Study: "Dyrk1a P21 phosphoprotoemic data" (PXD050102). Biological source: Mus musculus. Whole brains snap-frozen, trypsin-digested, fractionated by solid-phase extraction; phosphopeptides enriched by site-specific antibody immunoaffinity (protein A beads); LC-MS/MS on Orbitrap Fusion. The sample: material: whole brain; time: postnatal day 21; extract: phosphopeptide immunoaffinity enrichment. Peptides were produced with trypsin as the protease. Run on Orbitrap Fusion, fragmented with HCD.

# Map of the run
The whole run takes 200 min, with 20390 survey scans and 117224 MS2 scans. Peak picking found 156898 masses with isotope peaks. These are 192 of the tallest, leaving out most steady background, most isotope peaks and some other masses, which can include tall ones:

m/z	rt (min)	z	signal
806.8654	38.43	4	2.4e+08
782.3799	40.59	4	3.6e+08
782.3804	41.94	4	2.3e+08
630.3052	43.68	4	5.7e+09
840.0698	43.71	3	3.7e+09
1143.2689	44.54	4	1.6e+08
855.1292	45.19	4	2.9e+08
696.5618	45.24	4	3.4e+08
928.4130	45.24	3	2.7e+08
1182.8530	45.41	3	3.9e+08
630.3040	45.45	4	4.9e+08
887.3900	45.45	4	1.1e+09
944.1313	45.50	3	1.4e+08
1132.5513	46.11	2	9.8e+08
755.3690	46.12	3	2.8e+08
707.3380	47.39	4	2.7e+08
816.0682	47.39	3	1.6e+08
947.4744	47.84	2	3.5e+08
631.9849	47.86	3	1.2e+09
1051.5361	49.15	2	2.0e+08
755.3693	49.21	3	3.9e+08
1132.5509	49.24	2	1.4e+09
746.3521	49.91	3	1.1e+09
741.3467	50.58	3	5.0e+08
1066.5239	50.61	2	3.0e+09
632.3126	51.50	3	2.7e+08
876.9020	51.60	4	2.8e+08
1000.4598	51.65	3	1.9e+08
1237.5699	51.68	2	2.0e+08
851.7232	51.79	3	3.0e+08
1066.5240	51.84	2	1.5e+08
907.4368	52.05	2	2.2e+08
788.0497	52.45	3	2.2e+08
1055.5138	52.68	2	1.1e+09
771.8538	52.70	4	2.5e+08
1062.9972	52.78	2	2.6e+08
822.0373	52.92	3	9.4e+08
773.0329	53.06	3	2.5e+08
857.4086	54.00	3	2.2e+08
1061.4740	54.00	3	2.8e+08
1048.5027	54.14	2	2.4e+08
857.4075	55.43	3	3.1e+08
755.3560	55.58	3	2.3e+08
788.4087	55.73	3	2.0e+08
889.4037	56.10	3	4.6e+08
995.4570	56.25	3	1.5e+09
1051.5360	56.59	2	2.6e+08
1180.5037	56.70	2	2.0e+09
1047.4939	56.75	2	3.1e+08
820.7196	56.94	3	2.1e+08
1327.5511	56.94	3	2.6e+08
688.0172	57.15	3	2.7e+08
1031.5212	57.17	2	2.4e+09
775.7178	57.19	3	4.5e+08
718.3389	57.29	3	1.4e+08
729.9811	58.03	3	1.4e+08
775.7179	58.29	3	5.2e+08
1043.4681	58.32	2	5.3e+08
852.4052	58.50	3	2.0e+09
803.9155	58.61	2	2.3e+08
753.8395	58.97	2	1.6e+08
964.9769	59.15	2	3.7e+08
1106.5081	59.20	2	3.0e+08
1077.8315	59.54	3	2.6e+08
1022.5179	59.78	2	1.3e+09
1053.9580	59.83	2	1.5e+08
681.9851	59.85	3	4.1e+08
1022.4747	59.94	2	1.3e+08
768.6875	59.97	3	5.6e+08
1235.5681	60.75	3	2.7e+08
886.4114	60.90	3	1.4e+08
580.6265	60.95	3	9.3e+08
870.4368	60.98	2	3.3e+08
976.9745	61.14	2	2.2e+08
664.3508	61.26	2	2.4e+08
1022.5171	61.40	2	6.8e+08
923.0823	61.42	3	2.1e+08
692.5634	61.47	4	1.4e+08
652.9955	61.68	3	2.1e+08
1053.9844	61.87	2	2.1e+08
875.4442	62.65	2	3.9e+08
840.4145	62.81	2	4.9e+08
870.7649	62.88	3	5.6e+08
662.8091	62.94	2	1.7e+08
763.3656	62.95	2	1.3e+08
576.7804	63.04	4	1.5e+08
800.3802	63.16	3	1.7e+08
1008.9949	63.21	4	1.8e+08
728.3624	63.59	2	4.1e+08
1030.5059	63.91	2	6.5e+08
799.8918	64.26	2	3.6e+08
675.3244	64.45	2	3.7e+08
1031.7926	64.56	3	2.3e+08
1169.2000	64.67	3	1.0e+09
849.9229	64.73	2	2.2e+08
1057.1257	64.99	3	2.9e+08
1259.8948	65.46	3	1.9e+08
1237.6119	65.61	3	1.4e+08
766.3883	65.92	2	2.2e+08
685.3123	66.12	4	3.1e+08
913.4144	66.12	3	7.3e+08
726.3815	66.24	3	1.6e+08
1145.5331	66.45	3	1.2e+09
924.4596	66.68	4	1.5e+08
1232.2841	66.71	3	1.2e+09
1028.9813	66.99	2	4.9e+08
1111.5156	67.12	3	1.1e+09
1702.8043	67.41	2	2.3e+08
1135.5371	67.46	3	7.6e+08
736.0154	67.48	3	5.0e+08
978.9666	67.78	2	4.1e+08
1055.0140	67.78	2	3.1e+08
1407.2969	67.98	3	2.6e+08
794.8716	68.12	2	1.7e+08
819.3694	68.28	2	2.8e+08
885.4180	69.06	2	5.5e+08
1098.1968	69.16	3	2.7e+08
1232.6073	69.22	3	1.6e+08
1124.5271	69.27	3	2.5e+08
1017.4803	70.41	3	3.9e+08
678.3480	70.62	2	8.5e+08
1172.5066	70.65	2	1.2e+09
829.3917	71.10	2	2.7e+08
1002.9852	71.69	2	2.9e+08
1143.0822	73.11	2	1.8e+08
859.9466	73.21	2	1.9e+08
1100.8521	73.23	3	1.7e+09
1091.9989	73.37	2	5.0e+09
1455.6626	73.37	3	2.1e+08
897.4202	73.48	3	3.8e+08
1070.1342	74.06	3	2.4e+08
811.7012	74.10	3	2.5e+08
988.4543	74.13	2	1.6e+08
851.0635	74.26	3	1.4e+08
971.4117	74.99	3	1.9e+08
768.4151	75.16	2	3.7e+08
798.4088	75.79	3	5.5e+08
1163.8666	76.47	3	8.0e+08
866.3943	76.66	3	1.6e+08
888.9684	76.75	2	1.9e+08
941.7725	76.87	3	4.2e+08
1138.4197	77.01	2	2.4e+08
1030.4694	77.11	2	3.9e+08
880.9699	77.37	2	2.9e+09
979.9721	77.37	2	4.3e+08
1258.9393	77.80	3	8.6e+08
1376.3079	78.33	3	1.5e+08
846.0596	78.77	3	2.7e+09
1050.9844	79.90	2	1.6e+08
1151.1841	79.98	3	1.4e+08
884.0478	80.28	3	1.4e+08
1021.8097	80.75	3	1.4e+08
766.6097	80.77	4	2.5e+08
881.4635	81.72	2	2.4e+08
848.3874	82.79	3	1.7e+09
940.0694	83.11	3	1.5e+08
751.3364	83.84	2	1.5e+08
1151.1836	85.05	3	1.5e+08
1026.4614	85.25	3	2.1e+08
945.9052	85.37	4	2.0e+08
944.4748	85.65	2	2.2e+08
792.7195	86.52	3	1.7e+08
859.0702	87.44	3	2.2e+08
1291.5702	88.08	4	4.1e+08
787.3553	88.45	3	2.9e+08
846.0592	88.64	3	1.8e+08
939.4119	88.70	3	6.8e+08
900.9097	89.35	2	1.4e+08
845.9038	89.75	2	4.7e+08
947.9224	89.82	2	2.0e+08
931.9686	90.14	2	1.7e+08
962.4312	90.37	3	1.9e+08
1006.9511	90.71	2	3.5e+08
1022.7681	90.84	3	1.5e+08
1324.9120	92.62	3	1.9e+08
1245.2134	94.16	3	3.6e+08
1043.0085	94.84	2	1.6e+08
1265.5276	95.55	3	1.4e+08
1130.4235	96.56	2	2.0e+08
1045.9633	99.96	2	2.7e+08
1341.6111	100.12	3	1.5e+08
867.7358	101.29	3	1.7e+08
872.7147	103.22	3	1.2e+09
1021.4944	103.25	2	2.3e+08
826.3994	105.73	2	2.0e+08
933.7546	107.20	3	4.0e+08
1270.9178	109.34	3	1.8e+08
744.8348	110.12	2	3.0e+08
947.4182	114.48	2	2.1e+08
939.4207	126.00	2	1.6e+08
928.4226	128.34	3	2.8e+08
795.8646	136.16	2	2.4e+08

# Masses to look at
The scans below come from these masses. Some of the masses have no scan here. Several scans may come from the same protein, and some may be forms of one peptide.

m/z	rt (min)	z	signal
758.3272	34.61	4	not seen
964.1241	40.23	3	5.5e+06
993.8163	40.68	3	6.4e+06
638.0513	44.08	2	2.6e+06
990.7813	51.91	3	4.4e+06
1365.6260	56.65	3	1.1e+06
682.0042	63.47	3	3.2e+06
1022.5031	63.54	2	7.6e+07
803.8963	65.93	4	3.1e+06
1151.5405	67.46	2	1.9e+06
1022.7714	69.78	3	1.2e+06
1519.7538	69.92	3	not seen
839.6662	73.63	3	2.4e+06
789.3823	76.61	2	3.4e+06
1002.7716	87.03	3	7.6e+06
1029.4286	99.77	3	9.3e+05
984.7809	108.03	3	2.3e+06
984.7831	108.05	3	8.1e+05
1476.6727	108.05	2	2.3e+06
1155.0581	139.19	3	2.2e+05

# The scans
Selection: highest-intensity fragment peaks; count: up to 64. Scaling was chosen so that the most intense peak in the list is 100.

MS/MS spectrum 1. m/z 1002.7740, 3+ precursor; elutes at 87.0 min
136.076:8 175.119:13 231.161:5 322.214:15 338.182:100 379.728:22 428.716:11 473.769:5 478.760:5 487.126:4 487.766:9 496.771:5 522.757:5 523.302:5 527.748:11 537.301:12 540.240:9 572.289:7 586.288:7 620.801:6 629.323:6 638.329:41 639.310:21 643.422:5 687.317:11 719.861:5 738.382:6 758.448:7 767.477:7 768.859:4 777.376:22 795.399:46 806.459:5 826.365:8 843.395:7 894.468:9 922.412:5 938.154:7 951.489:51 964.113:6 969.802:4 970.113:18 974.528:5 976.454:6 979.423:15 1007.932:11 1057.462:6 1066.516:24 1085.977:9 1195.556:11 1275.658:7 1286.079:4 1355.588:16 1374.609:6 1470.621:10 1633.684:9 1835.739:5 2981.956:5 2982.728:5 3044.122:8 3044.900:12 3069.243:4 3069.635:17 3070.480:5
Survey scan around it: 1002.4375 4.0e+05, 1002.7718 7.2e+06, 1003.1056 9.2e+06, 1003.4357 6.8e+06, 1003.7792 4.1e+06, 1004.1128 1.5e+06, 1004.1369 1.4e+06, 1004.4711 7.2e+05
Peaks accounted for: 175.119: y1 +R; 338.182: y2 +Y; 540.240: y4 +SD; 639.310: y5 +V; 738.382: y6 +V; 795.399: y7 +G; 894.468: y8 +V; 951.489: y9 +G; 1066.516: y10 +D; 1195.556: y11 +E; 1355.588: y12 +C(+57.02); 1470.621: y13 +D; 1633.684: y14 +Y; 1835.739: y16 +SD; 231.161: b1++ +(+304.21)-R; 428.716: b4++ +IS(+79.97)D; 586.288: b7++ +SEV; 687.317: b9++ +SD; 826.365: b11++ +YD; 643.422: b3-H3PO4; 322.214: b3-H3PO4++; 758.448: b4-H3PO4; 379.728: b4-H3PO4++; 974.528: b6-H3PO4; 487.766: b6-H3PO4++; 527.748: b6-H2O++; 537.301: b7-H3PO4++; 620.801: b8-H2O++; 1275.658: b9-H3PO4; 638.329: b9-H3PO4++; 719.861: b10-H3PO4++; 979.423: b14-H3PO4++; 1007.932: b15-H3PO4++; 1057.462: b16-H3PO4++; 1085.977: b17-H3PO4++; 1286.079: b21-H3PO4++; 970.113: p-H3PO4+++; 136.076: imm Y
Match: (+304.21)-RIS(+79.97)DSEVSDYDC(+57.02)EDGVGVVSDYR, 99%

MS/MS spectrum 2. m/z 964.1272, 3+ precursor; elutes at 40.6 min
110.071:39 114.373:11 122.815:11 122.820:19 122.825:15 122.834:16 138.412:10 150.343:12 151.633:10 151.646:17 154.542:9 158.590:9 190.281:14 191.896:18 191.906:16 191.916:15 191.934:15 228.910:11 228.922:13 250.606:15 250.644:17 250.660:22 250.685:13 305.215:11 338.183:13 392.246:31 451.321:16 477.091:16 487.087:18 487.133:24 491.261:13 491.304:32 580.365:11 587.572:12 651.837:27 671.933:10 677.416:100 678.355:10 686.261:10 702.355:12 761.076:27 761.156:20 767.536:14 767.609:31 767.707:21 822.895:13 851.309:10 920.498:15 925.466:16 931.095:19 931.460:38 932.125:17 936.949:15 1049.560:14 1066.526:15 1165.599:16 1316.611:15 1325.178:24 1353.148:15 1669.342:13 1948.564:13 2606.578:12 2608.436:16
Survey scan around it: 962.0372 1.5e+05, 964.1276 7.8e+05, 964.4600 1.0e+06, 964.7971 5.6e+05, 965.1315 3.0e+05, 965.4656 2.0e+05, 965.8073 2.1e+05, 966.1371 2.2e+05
Peaks accounted for: 451.321: y1 +K(+304.21); 580.365: y2 +E; 677.416: y3 +P; 920.498: y5 +QD; 1049.560: y6 +E; 392.246: b1 +(+304.21)-S; 1066.526: b8; 1165.599: b9 +V; 651.837: b10++ +H; 702.355: b11++ +T; 822.895: b14-H3PO4++; 936.949: b16-H3PO4++; 931.460: p-H3PO4+++; 338.183: VHT internal; 110.071: imm H; 305.215: whole tag
Match: (+304.21)-SPTSTNSSVHTGS(+79.97)DVEQDPEK(+304.21), 90% or (+304.21)-SPTSTNSSVHT(+79.97)GSDVEQDPEK(+304.21), 5%
Localization is not certain.

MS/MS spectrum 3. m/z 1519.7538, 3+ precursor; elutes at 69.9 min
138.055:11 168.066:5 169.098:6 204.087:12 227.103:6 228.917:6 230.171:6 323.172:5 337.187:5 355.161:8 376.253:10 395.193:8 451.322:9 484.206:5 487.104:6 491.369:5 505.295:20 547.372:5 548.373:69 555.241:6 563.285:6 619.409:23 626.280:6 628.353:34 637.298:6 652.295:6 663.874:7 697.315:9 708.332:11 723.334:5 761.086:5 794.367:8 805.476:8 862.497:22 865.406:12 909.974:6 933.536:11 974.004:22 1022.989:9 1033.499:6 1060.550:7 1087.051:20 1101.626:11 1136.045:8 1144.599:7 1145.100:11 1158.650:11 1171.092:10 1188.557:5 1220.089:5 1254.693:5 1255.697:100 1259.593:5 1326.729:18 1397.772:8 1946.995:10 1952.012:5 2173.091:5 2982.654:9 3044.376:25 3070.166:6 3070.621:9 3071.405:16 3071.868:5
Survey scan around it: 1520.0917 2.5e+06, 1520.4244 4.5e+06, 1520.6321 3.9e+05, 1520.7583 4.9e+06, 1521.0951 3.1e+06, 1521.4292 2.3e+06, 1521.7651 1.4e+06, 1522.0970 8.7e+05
Peaks accounted for: 451.322: y1 +K(+304.21); 548.373: y2 +P; 619.409: y3 +A; 1060.550: b11
Match: (+42.01)-MSAAGSLLLSSFGTEEPGSLSGQAASM(+15.99)ADPVSTEK(+304.21)T(+79.97)APK(+304.21), 10% or (+42.01)-M(+15.99)SAAGSLLLSSFGTEEPGSLSGQAASMADPVS(+79.97)TEK(+304.21)TAPK(+304.21), 10% or (+42.01)-M(+15.99)SAAGSLLLSSFGTEEPGSLSGQAASMADPVSTEK(+304.21)T(+79.97)APK(+304.21), 10% or (+42.01)-M(+15.99)SAAGSLLLSSFGTEEPGSLSGQAASMADPVST(+79.97)EK(+304.21)TAPK(+304.21), 5%
Localization is not certain.

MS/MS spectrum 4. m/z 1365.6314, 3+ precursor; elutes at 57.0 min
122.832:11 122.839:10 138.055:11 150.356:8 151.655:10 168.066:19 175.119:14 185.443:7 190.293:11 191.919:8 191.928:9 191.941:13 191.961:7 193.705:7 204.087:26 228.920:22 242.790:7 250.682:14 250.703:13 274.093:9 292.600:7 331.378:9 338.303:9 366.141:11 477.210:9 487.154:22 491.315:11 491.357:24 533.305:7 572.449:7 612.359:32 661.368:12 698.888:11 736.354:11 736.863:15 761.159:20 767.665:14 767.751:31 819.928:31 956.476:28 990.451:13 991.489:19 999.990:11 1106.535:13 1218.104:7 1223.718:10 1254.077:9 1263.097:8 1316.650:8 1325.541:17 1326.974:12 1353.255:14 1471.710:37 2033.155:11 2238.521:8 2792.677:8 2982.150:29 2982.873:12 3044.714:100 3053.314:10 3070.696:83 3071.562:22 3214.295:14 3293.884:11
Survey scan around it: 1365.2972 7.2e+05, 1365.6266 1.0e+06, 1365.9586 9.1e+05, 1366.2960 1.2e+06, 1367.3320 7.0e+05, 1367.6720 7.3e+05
Peaks accounted for: 175.119: y1 +R; 533.305: y5; 661.368: y6 +Q; 991.489: y9 +SNE; 1471.710: y14; 736.354: y14++; 1223.718: b5; 612.359: b5++; 819.928: b9++; 956.476: b12++ +ASD; 999.990: b13++ +S
Match: (+304.21)-EIK(+304.21)EDGDQDASDSPNGSTS(+79.97)PPASQSNEQGSTLR as its M+2 isotope, 50% or (+304.21)-EIK(+304.21)EDGDQDASDSPN(+0.98)GS(+79.97)TSPPASQSNEQGSTLR as its M+1 isotope, 30% or (+304.21)-EIK(+304.21)EDGDQDASDSPNGS(+79.97)TSPPASQSNEQGSTLR as its M+2 isotope, 5%

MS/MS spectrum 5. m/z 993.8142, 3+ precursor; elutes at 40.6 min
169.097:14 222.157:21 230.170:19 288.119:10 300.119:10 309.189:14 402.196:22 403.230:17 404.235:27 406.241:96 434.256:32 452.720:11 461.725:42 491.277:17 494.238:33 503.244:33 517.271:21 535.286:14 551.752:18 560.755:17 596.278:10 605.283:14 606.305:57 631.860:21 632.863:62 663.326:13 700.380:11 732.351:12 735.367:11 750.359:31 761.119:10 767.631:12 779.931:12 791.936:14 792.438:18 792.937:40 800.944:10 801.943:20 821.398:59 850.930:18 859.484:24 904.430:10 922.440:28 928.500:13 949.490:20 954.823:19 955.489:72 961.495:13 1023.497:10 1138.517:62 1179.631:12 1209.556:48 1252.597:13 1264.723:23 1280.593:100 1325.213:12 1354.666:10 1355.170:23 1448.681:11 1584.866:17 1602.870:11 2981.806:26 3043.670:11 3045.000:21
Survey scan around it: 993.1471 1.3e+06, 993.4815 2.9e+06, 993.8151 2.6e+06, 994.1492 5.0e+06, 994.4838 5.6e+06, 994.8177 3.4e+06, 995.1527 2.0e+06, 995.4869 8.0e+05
Peaks accounted for: none made
Match: unidentified

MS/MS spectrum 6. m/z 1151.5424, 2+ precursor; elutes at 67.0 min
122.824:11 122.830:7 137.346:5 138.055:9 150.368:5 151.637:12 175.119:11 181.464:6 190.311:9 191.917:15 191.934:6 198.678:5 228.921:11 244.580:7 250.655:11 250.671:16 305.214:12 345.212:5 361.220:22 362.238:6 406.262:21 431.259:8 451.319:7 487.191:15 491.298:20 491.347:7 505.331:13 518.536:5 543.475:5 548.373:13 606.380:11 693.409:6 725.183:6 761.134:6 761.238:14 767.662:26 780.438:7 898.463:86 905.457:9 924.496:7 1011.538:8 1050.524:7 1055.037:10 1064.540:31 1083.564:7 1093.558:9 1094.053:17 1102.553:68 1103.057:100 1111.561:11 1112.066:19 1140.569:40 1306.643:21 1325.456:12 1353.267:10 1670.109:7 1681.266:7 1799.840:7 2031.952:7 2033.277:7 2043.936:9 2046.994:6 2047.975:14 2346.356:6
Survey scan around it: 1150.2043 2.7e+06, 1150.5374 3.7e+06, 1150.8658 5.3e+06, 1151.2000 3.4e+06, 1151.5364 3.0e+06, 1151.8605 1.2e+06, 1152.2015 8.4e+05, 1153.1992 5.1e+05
Peaks accounted for: 175.119: y1 +R; 361.220: y3 +VS; 898.463: y8; 406.262: b1 +(+304.21)-T; 505.331: b2 +V; 606.380: b3 +T; 693.409: b4 +S; 780.438: b5 +S; 924.496: b7 +GS; 1140.569: b9 +SE; 1064.540: y10-H3PO4; 1306.643: b11-H3PO4; 1102.553: p-H3PO4++; 305.214: whole tag; 1103.057: p-H3PO4++ isotope
Match: (+304.21)-TVTSSGSSEPS(+79.97)PPEVDVSR, 99%

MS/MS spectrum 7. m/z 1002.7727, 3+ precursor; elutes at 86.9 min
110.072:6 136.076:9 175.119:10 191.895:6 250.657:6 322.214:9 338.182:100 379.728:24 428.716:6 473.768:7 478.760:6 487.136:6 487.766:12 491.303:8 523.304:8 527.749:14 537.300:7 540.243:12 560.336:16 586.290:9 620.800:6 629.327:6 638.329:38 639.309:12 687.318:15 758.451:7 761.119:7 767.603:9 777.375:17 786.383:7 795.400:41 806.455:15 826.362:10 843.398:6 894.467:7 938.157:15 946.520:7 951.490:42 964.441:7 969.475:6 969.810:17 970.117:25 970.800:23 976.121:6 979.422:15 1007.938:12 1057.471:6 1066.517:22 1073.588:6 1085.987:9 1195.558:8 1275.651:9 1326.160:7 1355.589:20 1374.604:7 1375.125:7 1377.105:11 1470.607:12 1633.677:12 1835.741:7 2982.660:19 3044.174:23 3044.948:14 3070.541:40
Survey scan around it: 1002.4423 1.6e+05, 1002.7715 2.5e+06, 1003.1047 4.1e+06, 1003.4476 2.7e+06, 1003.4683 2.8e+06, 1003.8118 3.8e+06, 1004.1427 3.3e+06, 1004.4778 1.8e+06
Same precursor as scan 1 and at about the same time. The peaks in common include scan 1's y8, y9, y10, y11, y12, y13, y14 and y16.
Peaks accounted for: 175.119: y1 +R; 338.182: y2 +Y; 540.243: y4 +SD; 639.309: y5 +V; 795.400: y7 +GV; 894.467: y8 +V; 951.490: y9 +G; 1066.517: y10 +D; 1195.558: y11 +E; 1355.589: y12 +C(+57.02); 1470.607: y13 +D; 1633.677: y14 +Y; 1835.741: y16 +SD; 428.716: b4++; 586.290: b7++ +SEV; 687.318: b9++ +SD; 826.362: b11++ +YD; 322.214: b3-H3PO4++; 758.451: b4-H3PO4; 379.728: b4-H3PO4++; 487.766: b6-H3PO4++; 527.749: b6-H2O++; 1073.588: b7-H3PO4; 537.300: b7-H3PO4++; 620.800: b8-H2O++; 1275.651: b9-H3PO4; 638.329: b9-H3PO4++; 979.422: b14-H3PO4++; 1007.938: b15-H3PO4++; 1057.471: b16-H3PO4++; 1085.987: b17-H3PO4++; 970.117: p-H3PO4+++; 136.076: imm Y
Match: (+304.21)-RIS(+79.97)DSEVSDYDC(+57.02)EDGVGVVSDYR, 99%

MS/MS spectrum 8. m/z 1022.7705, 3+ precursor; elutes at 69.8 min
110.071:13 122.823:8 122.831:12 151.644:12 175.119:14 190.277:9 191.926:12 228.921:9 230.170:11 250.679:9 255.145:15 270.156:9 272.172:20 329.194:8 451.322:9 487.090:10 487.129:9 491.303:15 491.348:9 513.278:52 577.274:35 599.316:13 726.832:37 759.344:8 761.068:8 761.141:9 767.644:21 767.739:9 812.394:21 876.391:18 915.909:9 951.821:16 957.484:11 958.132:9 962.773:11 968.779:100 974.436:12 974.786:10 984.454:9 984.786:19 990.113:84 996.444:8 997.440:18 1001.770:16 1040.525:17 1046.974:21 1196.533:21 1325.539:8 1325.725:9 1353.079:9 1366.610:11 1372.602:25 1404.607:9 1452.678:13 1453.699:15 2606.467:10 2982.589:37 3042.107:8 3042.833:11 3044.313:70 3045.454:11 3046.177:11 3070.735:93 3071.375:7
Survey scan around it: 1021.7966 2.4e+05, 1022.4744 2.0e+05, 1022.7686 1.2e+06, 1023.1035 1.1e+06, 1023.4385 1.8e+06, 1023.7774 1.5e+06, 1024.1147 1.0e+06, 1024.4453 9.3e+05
Peaks accounted for: 175.119: y1 +R; 272.172: y2 +P; 577.274: y5 +GTM(+15.99); 876.391: y8 +PSD; 255.145: y2-NH3; 513.278: y5-CH4SO; 812.394: y8-CH4SO; 1452.678: b9-H3PO4; 726.832: b9-H3PO4++; 915.909: b12-H3PO4++; 997.440: b13-H3PO4++; 1046.974: b14-H3PO4++; 1196.533: b17-H3PO4++; 990.113: p-H3PO4+++
Match: (+304.21)-YEQS(+79.97)EEREDYSQYVPSDGTM(+15.99)PR, 90%

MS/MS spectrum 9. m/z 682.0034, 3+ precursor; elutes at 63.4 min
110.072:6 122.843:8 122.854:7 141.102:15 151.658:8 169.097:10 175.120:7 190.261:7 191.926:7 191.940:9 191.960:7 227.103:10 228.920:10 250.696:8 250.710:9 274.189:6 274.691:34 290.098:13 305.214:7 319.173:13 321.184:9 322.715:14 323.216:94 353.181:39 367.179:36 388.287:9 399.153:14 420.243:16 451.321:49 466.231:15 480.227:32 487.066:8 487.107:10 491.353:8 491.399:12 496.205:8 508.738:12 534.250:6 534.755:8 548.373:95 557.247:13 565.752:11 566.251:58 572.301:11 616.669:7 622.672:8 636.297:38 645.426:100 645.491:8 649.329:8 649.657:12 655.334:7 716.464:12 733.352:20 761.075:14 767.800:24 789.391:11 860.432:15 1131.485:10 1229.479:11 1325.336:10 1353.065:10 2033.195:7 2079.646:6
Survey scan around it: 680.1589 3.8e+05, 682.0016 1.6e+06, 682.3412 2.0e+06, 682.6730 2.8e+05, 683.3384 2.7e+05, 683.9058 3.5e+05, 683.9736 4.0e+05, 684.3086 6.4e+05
Peaks accounted for: 451.321: y1 +K(+304.21); 548.373: y2 +P; 274.691: y2++; 645.426: y3 +P; 323.216: y3++; 716.464: y4 +A; 420.243: b1 +(+304.21)-D; 1229.479: b8; 636.297: b3-H3PO4; 733.352: b4-H3PO4; 141.102: AP-CO internal; 169.097: AP internal; 227.103: PE internal; 399.153: PEGD internal; 496.205: PPEGD internal; 305.214: whole tag
Match: (+304.21)-DM(+15.99)S(+79.97)PPEGDVAPPK(+304.21), 99%

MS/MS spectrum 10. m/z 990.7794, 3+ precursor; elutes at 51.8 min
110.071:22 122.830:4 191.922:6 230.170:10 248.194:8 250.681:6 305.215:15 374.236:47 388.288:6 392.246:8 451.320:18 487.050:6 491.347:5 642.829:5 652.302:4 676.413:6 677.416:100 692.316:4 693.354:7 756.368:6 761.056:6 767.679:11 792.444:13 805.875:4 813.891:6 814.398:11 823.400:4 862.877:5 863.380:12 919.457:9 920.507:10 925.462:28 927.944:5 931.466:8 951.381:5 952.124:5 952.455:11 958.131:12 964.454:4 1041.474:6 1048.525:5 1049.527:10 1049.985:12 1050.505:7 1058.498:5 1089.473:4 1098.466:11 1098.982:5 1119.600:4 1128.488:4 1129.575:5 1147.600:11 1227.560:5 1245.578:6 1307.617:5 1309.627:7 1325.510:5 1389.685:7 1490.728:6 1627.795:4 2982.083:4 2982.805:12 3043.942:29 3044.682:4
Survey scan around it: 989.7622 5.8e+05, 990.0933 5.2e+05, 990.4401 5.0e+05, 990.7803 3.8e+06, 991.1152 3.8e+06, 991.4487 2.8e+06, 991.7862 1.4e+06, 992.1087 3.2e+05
Compared with scan 2, this peptide measures about 79.96 Da heavier. Recurring here: scan 2's y1, y3 and y5. Shifted by that mass: scan 2's b9 to 1245.578.
Peaks accounted for: 451.320: y1 +K(+304.21); 677.416: y3 +PE; 792.444: y4 +D; 920.507: y5 +Q; 1049.527: y6 +E; 863.380: y12++; 767.679: y18+++; 1245.578: b9; 1389.685: y10-H3PO4; 1490.728: y11-H3PO4; 1627.795: y12-H3PO4; 814.398: y12-H3PO4++; 1058.498: y17-H3PO4++; 1098.982: y17-NH3++; 652.302: b3-H2O; 1041.474: b7-H2O; 1048.525: b8-H3PO4; 1128.488: b8-H2O; 1147.600: b9-H3PO4; 1227.560: b9-H2O; 642.829: b10-H3PO4++; 693.354: b11-H3PO4++; 862.877: b14-H3PO4++; 1098.466: b18-H3PO4++; 958.131: p-H3PO4+++; 110.071: imm H; 305.215: whole tag
Match: (+304.21)-S(+79.97)PTSTNSSVHTGS(+79.97)DVEQDPEK(+304.21), 75% or (+304.21)-SPT(+79.97)STNSSVHTGS(+79.97)DVEQDPEK(+304.21), 10% or (+304.21)-SPTS(+79.97)TNSSVHTGS(+79.97)DVEQDPEK(+304.21), 10%
Localization is not certain.

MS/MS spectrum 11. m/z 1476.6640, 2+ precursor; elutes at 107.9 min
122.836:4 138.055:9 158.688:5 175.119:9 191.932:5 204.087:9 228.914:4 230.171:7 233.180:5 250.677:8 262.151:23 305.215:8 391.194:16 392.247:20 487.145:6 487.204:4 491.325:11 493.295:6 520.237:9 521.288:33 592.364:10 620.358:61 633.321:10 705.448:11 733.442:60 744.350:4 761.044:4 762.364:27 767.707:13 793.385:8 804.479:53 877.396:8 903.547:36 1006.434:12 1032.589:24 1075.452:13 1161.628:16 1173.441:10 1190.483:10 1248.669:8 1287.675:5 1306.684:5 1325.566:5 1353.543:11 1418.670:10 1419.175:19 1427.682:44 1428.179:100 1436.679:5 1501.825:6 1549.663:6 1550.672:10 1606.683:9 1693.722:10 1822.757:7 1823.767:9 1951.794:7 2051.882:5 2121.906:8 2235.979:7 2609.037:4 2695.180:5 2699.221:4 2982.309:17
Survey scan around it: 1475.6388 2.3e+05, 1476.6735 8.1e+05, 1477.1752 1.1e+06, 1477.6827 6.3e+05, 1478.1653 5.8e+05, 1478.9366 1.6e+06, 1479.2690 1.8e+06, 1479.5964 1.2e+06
Peaks accounted for: 175.119: y1 +R; 262.151: y2 +S; 391.194: y3 +E; 520.237: y4 +E; 633.321: y5 +L; 762.364: y6 +E; 877.396: y7 +D; 1006.434: y8 +E; 1173.441: y9 +S(+79.97); 392.247: b1 +(+304.21)-S; 521.288: b2 +E; 620.358: b3 +V; 733.442: b4 +I; 804.479: b5 +A; 903.547: b6 +V; 1032.589: b7 +E; 1161.628: b8 +E; 1248.669: b9 +S; 744.350: y6-H2O; 1075.452: y9-H3PO4; 1190.483: y10-H3PO4; 1353.543: y11-H3PO4; 1549.663: y13-H3PO4; 1606.683: y14-H3PO4; 1693.722: y15-H3PO4; 1822.757: y16-H3PO4; 1951.794: y17-H3PO4; 2121.906: y19-H3PO4; 1287.675: b10-H2O; 493.295: a2; 592.364: a3; 705.448: a4; 1427.682: p-H3PO4++; 487.204: EDEL internal; 305.215: whole tag; 1428.179: p-H3PO4++ isotope; 1550.672: y13-H3PO4 isotope; 1823.767: y16-H3PO4 isotope
Match: (+304.21)-SEVIAVEESGPVYDS(+79.97)EDELEESR, 99%

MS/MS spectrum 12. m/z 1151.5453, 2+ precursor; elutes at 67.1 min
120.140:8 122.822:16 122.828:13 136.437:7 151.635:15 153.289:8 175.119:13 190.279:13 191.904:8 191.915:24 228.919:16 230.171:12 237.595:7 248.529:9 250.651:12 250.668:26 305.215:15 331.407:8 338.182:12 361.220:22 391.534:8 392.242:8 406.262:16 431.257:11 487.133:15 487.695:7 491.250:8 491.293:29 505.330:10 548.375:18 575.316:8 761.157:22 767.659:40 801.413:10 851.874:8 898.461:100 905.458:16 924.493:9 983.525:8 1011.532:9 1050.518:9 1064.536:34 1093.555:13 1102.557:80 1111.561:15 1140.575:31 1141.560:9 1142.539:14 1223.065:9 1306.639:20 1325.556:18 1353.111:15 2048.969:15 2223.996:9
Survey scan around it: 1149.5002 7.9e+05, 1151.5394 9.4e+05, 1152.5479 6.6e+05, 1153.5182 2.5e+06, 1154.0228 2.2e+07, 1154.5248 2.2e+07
Same precursor as scan 6 and at about the same time. Recurring here: scan 6's b1, b2, b7, b9, y1, y3 and y8.
Peaks accounted for: 175.119: y1 +R; 361.220: y3 +VS; 575.316: y5 +VD; 801.413: y7 +PE; 898.461: y8 +P; 406.262: b1 +(+304.21)-T; 505.330: b2 +V; 924.493: b7; 1011.532: b8 +S; 1140.575: b9 +E; 1064.536: y10-H3PO4; 1306.639: b11-H3PO4; 1102.557: p-H3PO4++; 1142.539: p-H2O++; 305.215: whole tag
Match: (+304.21)-TVTSSGSSEPS(+79.97)PPEVDVSR, 99%

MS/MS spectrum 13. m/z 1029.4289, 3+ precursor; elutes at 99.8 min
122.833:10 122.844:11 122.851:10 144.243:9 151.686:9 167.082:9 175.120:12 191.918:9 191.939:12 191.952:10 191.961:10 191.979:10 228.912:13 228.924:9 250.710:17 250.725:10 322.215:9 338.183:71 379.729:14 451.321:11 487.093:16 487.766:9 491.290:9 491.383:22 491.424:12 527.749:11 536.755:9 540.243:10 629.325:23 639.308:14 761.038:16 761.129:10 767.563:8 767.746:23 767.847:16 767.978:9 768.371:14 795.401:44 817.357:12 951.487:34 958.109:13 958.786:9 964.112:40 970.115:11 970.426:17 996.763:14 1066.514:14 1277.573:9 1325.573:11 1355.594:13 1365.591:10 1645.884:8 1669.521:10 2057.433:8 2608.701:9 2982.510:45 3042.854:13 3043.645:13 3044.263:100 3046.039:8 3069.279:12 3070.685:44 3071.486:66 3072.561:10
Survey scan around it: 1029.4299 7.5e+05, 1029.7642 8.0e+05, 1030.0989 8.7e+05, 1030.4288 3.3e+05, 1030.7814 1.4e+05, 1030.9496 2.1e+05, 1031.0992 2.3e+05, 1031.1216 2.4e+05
Against scan 1, the neutral mass is about 79.96 Da heavier. Recurring here: that scan's y1, y2, y4, y5, y7, y9, y10 and y12.
Peaks accounted for: 175.120: y1 +R; 338.183: y2 +Y; 540.243: y4 +SD; 639.308: y5 +V; 795.401: y7 +GV; 951.487: y9 +GV; 1066.514: y10 +D; 1355.594: y12 +C(+57.02)E; 536.755: b6++; 322.215: b3-H3PO4++; 379.729: b4-H3PO4++; 487.766: b6-H3PO4++; 527.749: b6-H2O++; 817.357: b11-H3PO4++; 996.763: p-H3PO4+++
Match: (+304.21)-RIS(+79.97)DSEVSDY(+79.97)DC(+57.02)EDGVGVVSDYR, 95%

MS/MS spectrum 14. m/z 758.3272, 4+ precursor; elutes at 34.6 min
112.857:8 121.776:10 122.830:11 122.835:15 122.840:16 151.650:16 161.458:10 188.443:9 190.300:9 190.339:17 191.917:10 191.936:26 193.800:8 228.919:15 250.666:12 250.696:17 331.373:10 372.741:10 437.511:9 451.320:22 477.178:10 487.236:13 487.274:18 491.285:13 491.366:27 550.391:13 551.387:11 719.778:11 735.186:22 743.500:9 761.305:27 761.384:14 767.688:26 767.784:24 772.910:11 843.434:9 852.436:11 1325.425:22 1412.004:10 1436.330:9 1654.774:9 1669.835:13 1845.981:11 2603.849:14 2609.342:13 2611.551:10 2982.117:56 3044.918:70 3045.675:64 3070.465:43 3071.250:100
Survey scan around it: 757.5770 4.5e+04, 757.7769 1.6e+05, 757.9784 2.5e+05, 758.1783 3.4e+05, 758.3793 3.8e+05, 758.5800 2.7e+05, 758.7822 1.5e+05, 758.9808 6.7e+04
Peaks accounted for: none made
Match: no confident match

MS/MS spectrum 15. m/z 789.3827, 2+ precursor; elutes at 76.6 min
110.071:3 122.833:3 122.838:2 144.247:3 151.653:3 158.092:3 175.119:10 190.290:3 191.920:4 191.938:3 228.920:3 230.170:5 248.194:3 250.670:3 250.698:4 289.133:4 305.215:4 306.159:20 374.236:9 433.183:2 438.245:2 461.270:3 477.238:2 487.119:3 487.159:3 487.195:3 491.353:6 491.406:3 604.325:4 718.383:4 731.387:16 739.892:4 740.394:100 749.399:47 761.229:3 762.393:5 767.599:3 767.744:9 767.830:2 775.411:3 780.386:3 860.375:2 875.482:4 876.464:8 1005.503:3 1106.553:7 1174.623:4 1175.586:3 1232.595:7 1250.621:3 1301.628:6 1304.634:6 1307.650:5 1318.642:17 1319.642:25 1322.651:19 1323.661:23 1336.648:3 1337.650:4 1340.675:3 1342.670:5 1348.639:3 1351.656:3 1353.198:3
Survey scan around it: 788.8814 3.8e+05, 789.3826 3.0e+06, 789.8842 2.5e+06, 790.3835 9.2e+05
Peaks accounted for: 175.119: y1 +R; 306.159: y2 +M; 718.383: y6; 775.411: y7 +G; 876.464: y8 +T; 1005.503: y9 +E; 1106.553: y10 +T; 860.375: b5; 158.092: y1-NH3; 289.133: y2-NH3; 604.325: b3-H3PO4; 762.393: b5-H3PO4; 875.482: b6-H3PO4; 1174.623: b9-H3PO4; 740.394: p-H3PO4++; 780.386: p-H2O++; 305.215: whole tag
Match: (+304.21)-S(+79.97)TETGLAVEMR, 60% or (+304.21)-S(+79.97)TETGIAVEMR, 35%
These differ only by I and L, which have the same mass.

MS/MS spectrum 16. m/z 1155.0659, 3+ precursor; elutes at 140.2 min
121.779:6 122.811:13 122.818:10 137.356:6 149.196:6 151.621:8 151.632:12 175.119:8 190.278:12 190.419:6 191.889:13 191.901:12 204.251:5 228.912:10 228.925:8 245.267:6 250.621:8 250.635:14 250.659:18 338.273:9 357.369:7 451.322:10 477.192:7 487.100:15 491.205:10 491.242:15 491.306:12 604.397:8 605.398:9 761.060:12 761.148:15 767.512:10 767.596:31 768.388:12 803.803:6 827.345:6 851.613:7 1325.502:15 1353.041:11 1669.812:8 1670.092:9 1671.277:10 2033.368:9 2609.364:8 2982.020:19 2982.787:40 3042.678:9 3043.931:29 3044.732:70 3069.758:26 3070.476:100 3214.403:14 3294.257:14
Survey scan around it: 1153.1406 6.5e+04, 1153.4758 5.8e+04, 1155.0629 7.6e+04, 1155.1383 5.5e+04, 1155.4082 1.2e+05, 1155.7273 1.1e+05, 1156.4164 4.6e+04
Peaks accounted for: none made
Match: none found

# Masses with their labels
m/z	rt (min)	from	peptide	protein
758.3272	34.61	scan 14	unknown	-
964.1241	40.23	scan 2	(+304.21)-SPTSTNSSVHTGS(+79.97)DVEQDPEK(+304.21) (site uncertain)	Zmynd8
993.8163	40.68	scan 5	unknown	-
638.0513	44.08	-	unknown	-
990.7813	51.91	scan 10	(+304.21)-S(+79.97)PTSTNSSVHTGS(+79.97)DVEQDPEK(+304.21) (site uncertain)	Zmynd8
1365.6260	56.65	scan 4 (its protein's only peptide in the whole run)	(+304.21)-EIK(+304.21)EDGDQDASDSPNGSTS(+79.97)PPASQSNEQGSTLR as its M+2 isotope (modification uncertain)	Jmjd1c (rests on one peptide)
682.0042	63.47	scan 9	(+304.21)-DM(+15.99)S(+79.97)PPEGDVAPPK(+304.21)	Cracdl
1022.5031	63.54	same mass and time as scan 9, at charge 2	(+304.21)-DM(+15.99)S(+79.97)PPEGDVAPPK(+304.21)	Cracdl
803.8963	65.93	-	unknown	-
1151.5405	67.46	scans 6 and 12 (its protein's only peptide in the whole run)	(+304.21)-TVTSSGSSEPS(+79.97)PPEVDVSR	Fbxo38 (rests on one peptide)
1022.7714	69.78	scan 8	(+304.21)-YEQS(+79.97)EEREDYSQYVPSDGTM(+15.99)PR	Rims2
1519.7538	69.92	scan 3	(+42.01)-MSAAGSLLLSSFGTEEPGSLSGQAASM(+15.99)ADPVSTEK(+304.21)T(+79.97)APK(+304.21) (only a guess)	Zmynd8, if the peptide is right
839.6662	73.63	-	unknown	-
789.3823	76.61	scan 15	(+304.21)-S(+79.97)TETGLAVEMR (I or L uncertain)	Rims2 (or a close relative)
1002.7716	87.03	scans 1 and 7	(+304.21)-RIS(+79.97)DSEVSDYDC(+57.02)EDGVGVVSDYR	Rims2
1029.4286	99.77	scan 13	(+304.21)-RIS(+79.97)DSEVSDY(+79.97)DC(+57.02)EDGVGVVSDYR	Rims2
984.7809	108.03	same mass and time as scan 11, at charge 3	(+304.21)-SEVIAVEESGPVYDS(+79.97)EDELEESR	Cracdl
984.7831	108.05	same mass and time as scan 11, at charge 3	(+304.21)-SEVIAVEESGPVYDS(+79.97)EDELEESR	Cracdl
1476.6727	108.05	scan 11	(+304.21)-SEVIAVEESGPVYDS(+79.97)EDELEESR	Cracdl
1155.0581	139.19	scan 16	unknown	-

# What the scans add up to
- Scans 1, 7, 8, 13 and 15: 3 peptides of Regulating synaptic membrane exocytosis protein 2 (Rims2, Q9EQZ7). These scans cover residues 287-308, 975-997 and 1306-1316 of its 1530 residues. 1 of the peptides could also come from a close relative.
- Scans 9 and 11: 2 peptides of Capping protein inhibiting regulator of actin like (Cracdl, E9Q3M9). These scans cover residues 61-83 and 505-517 of its 1175 residues.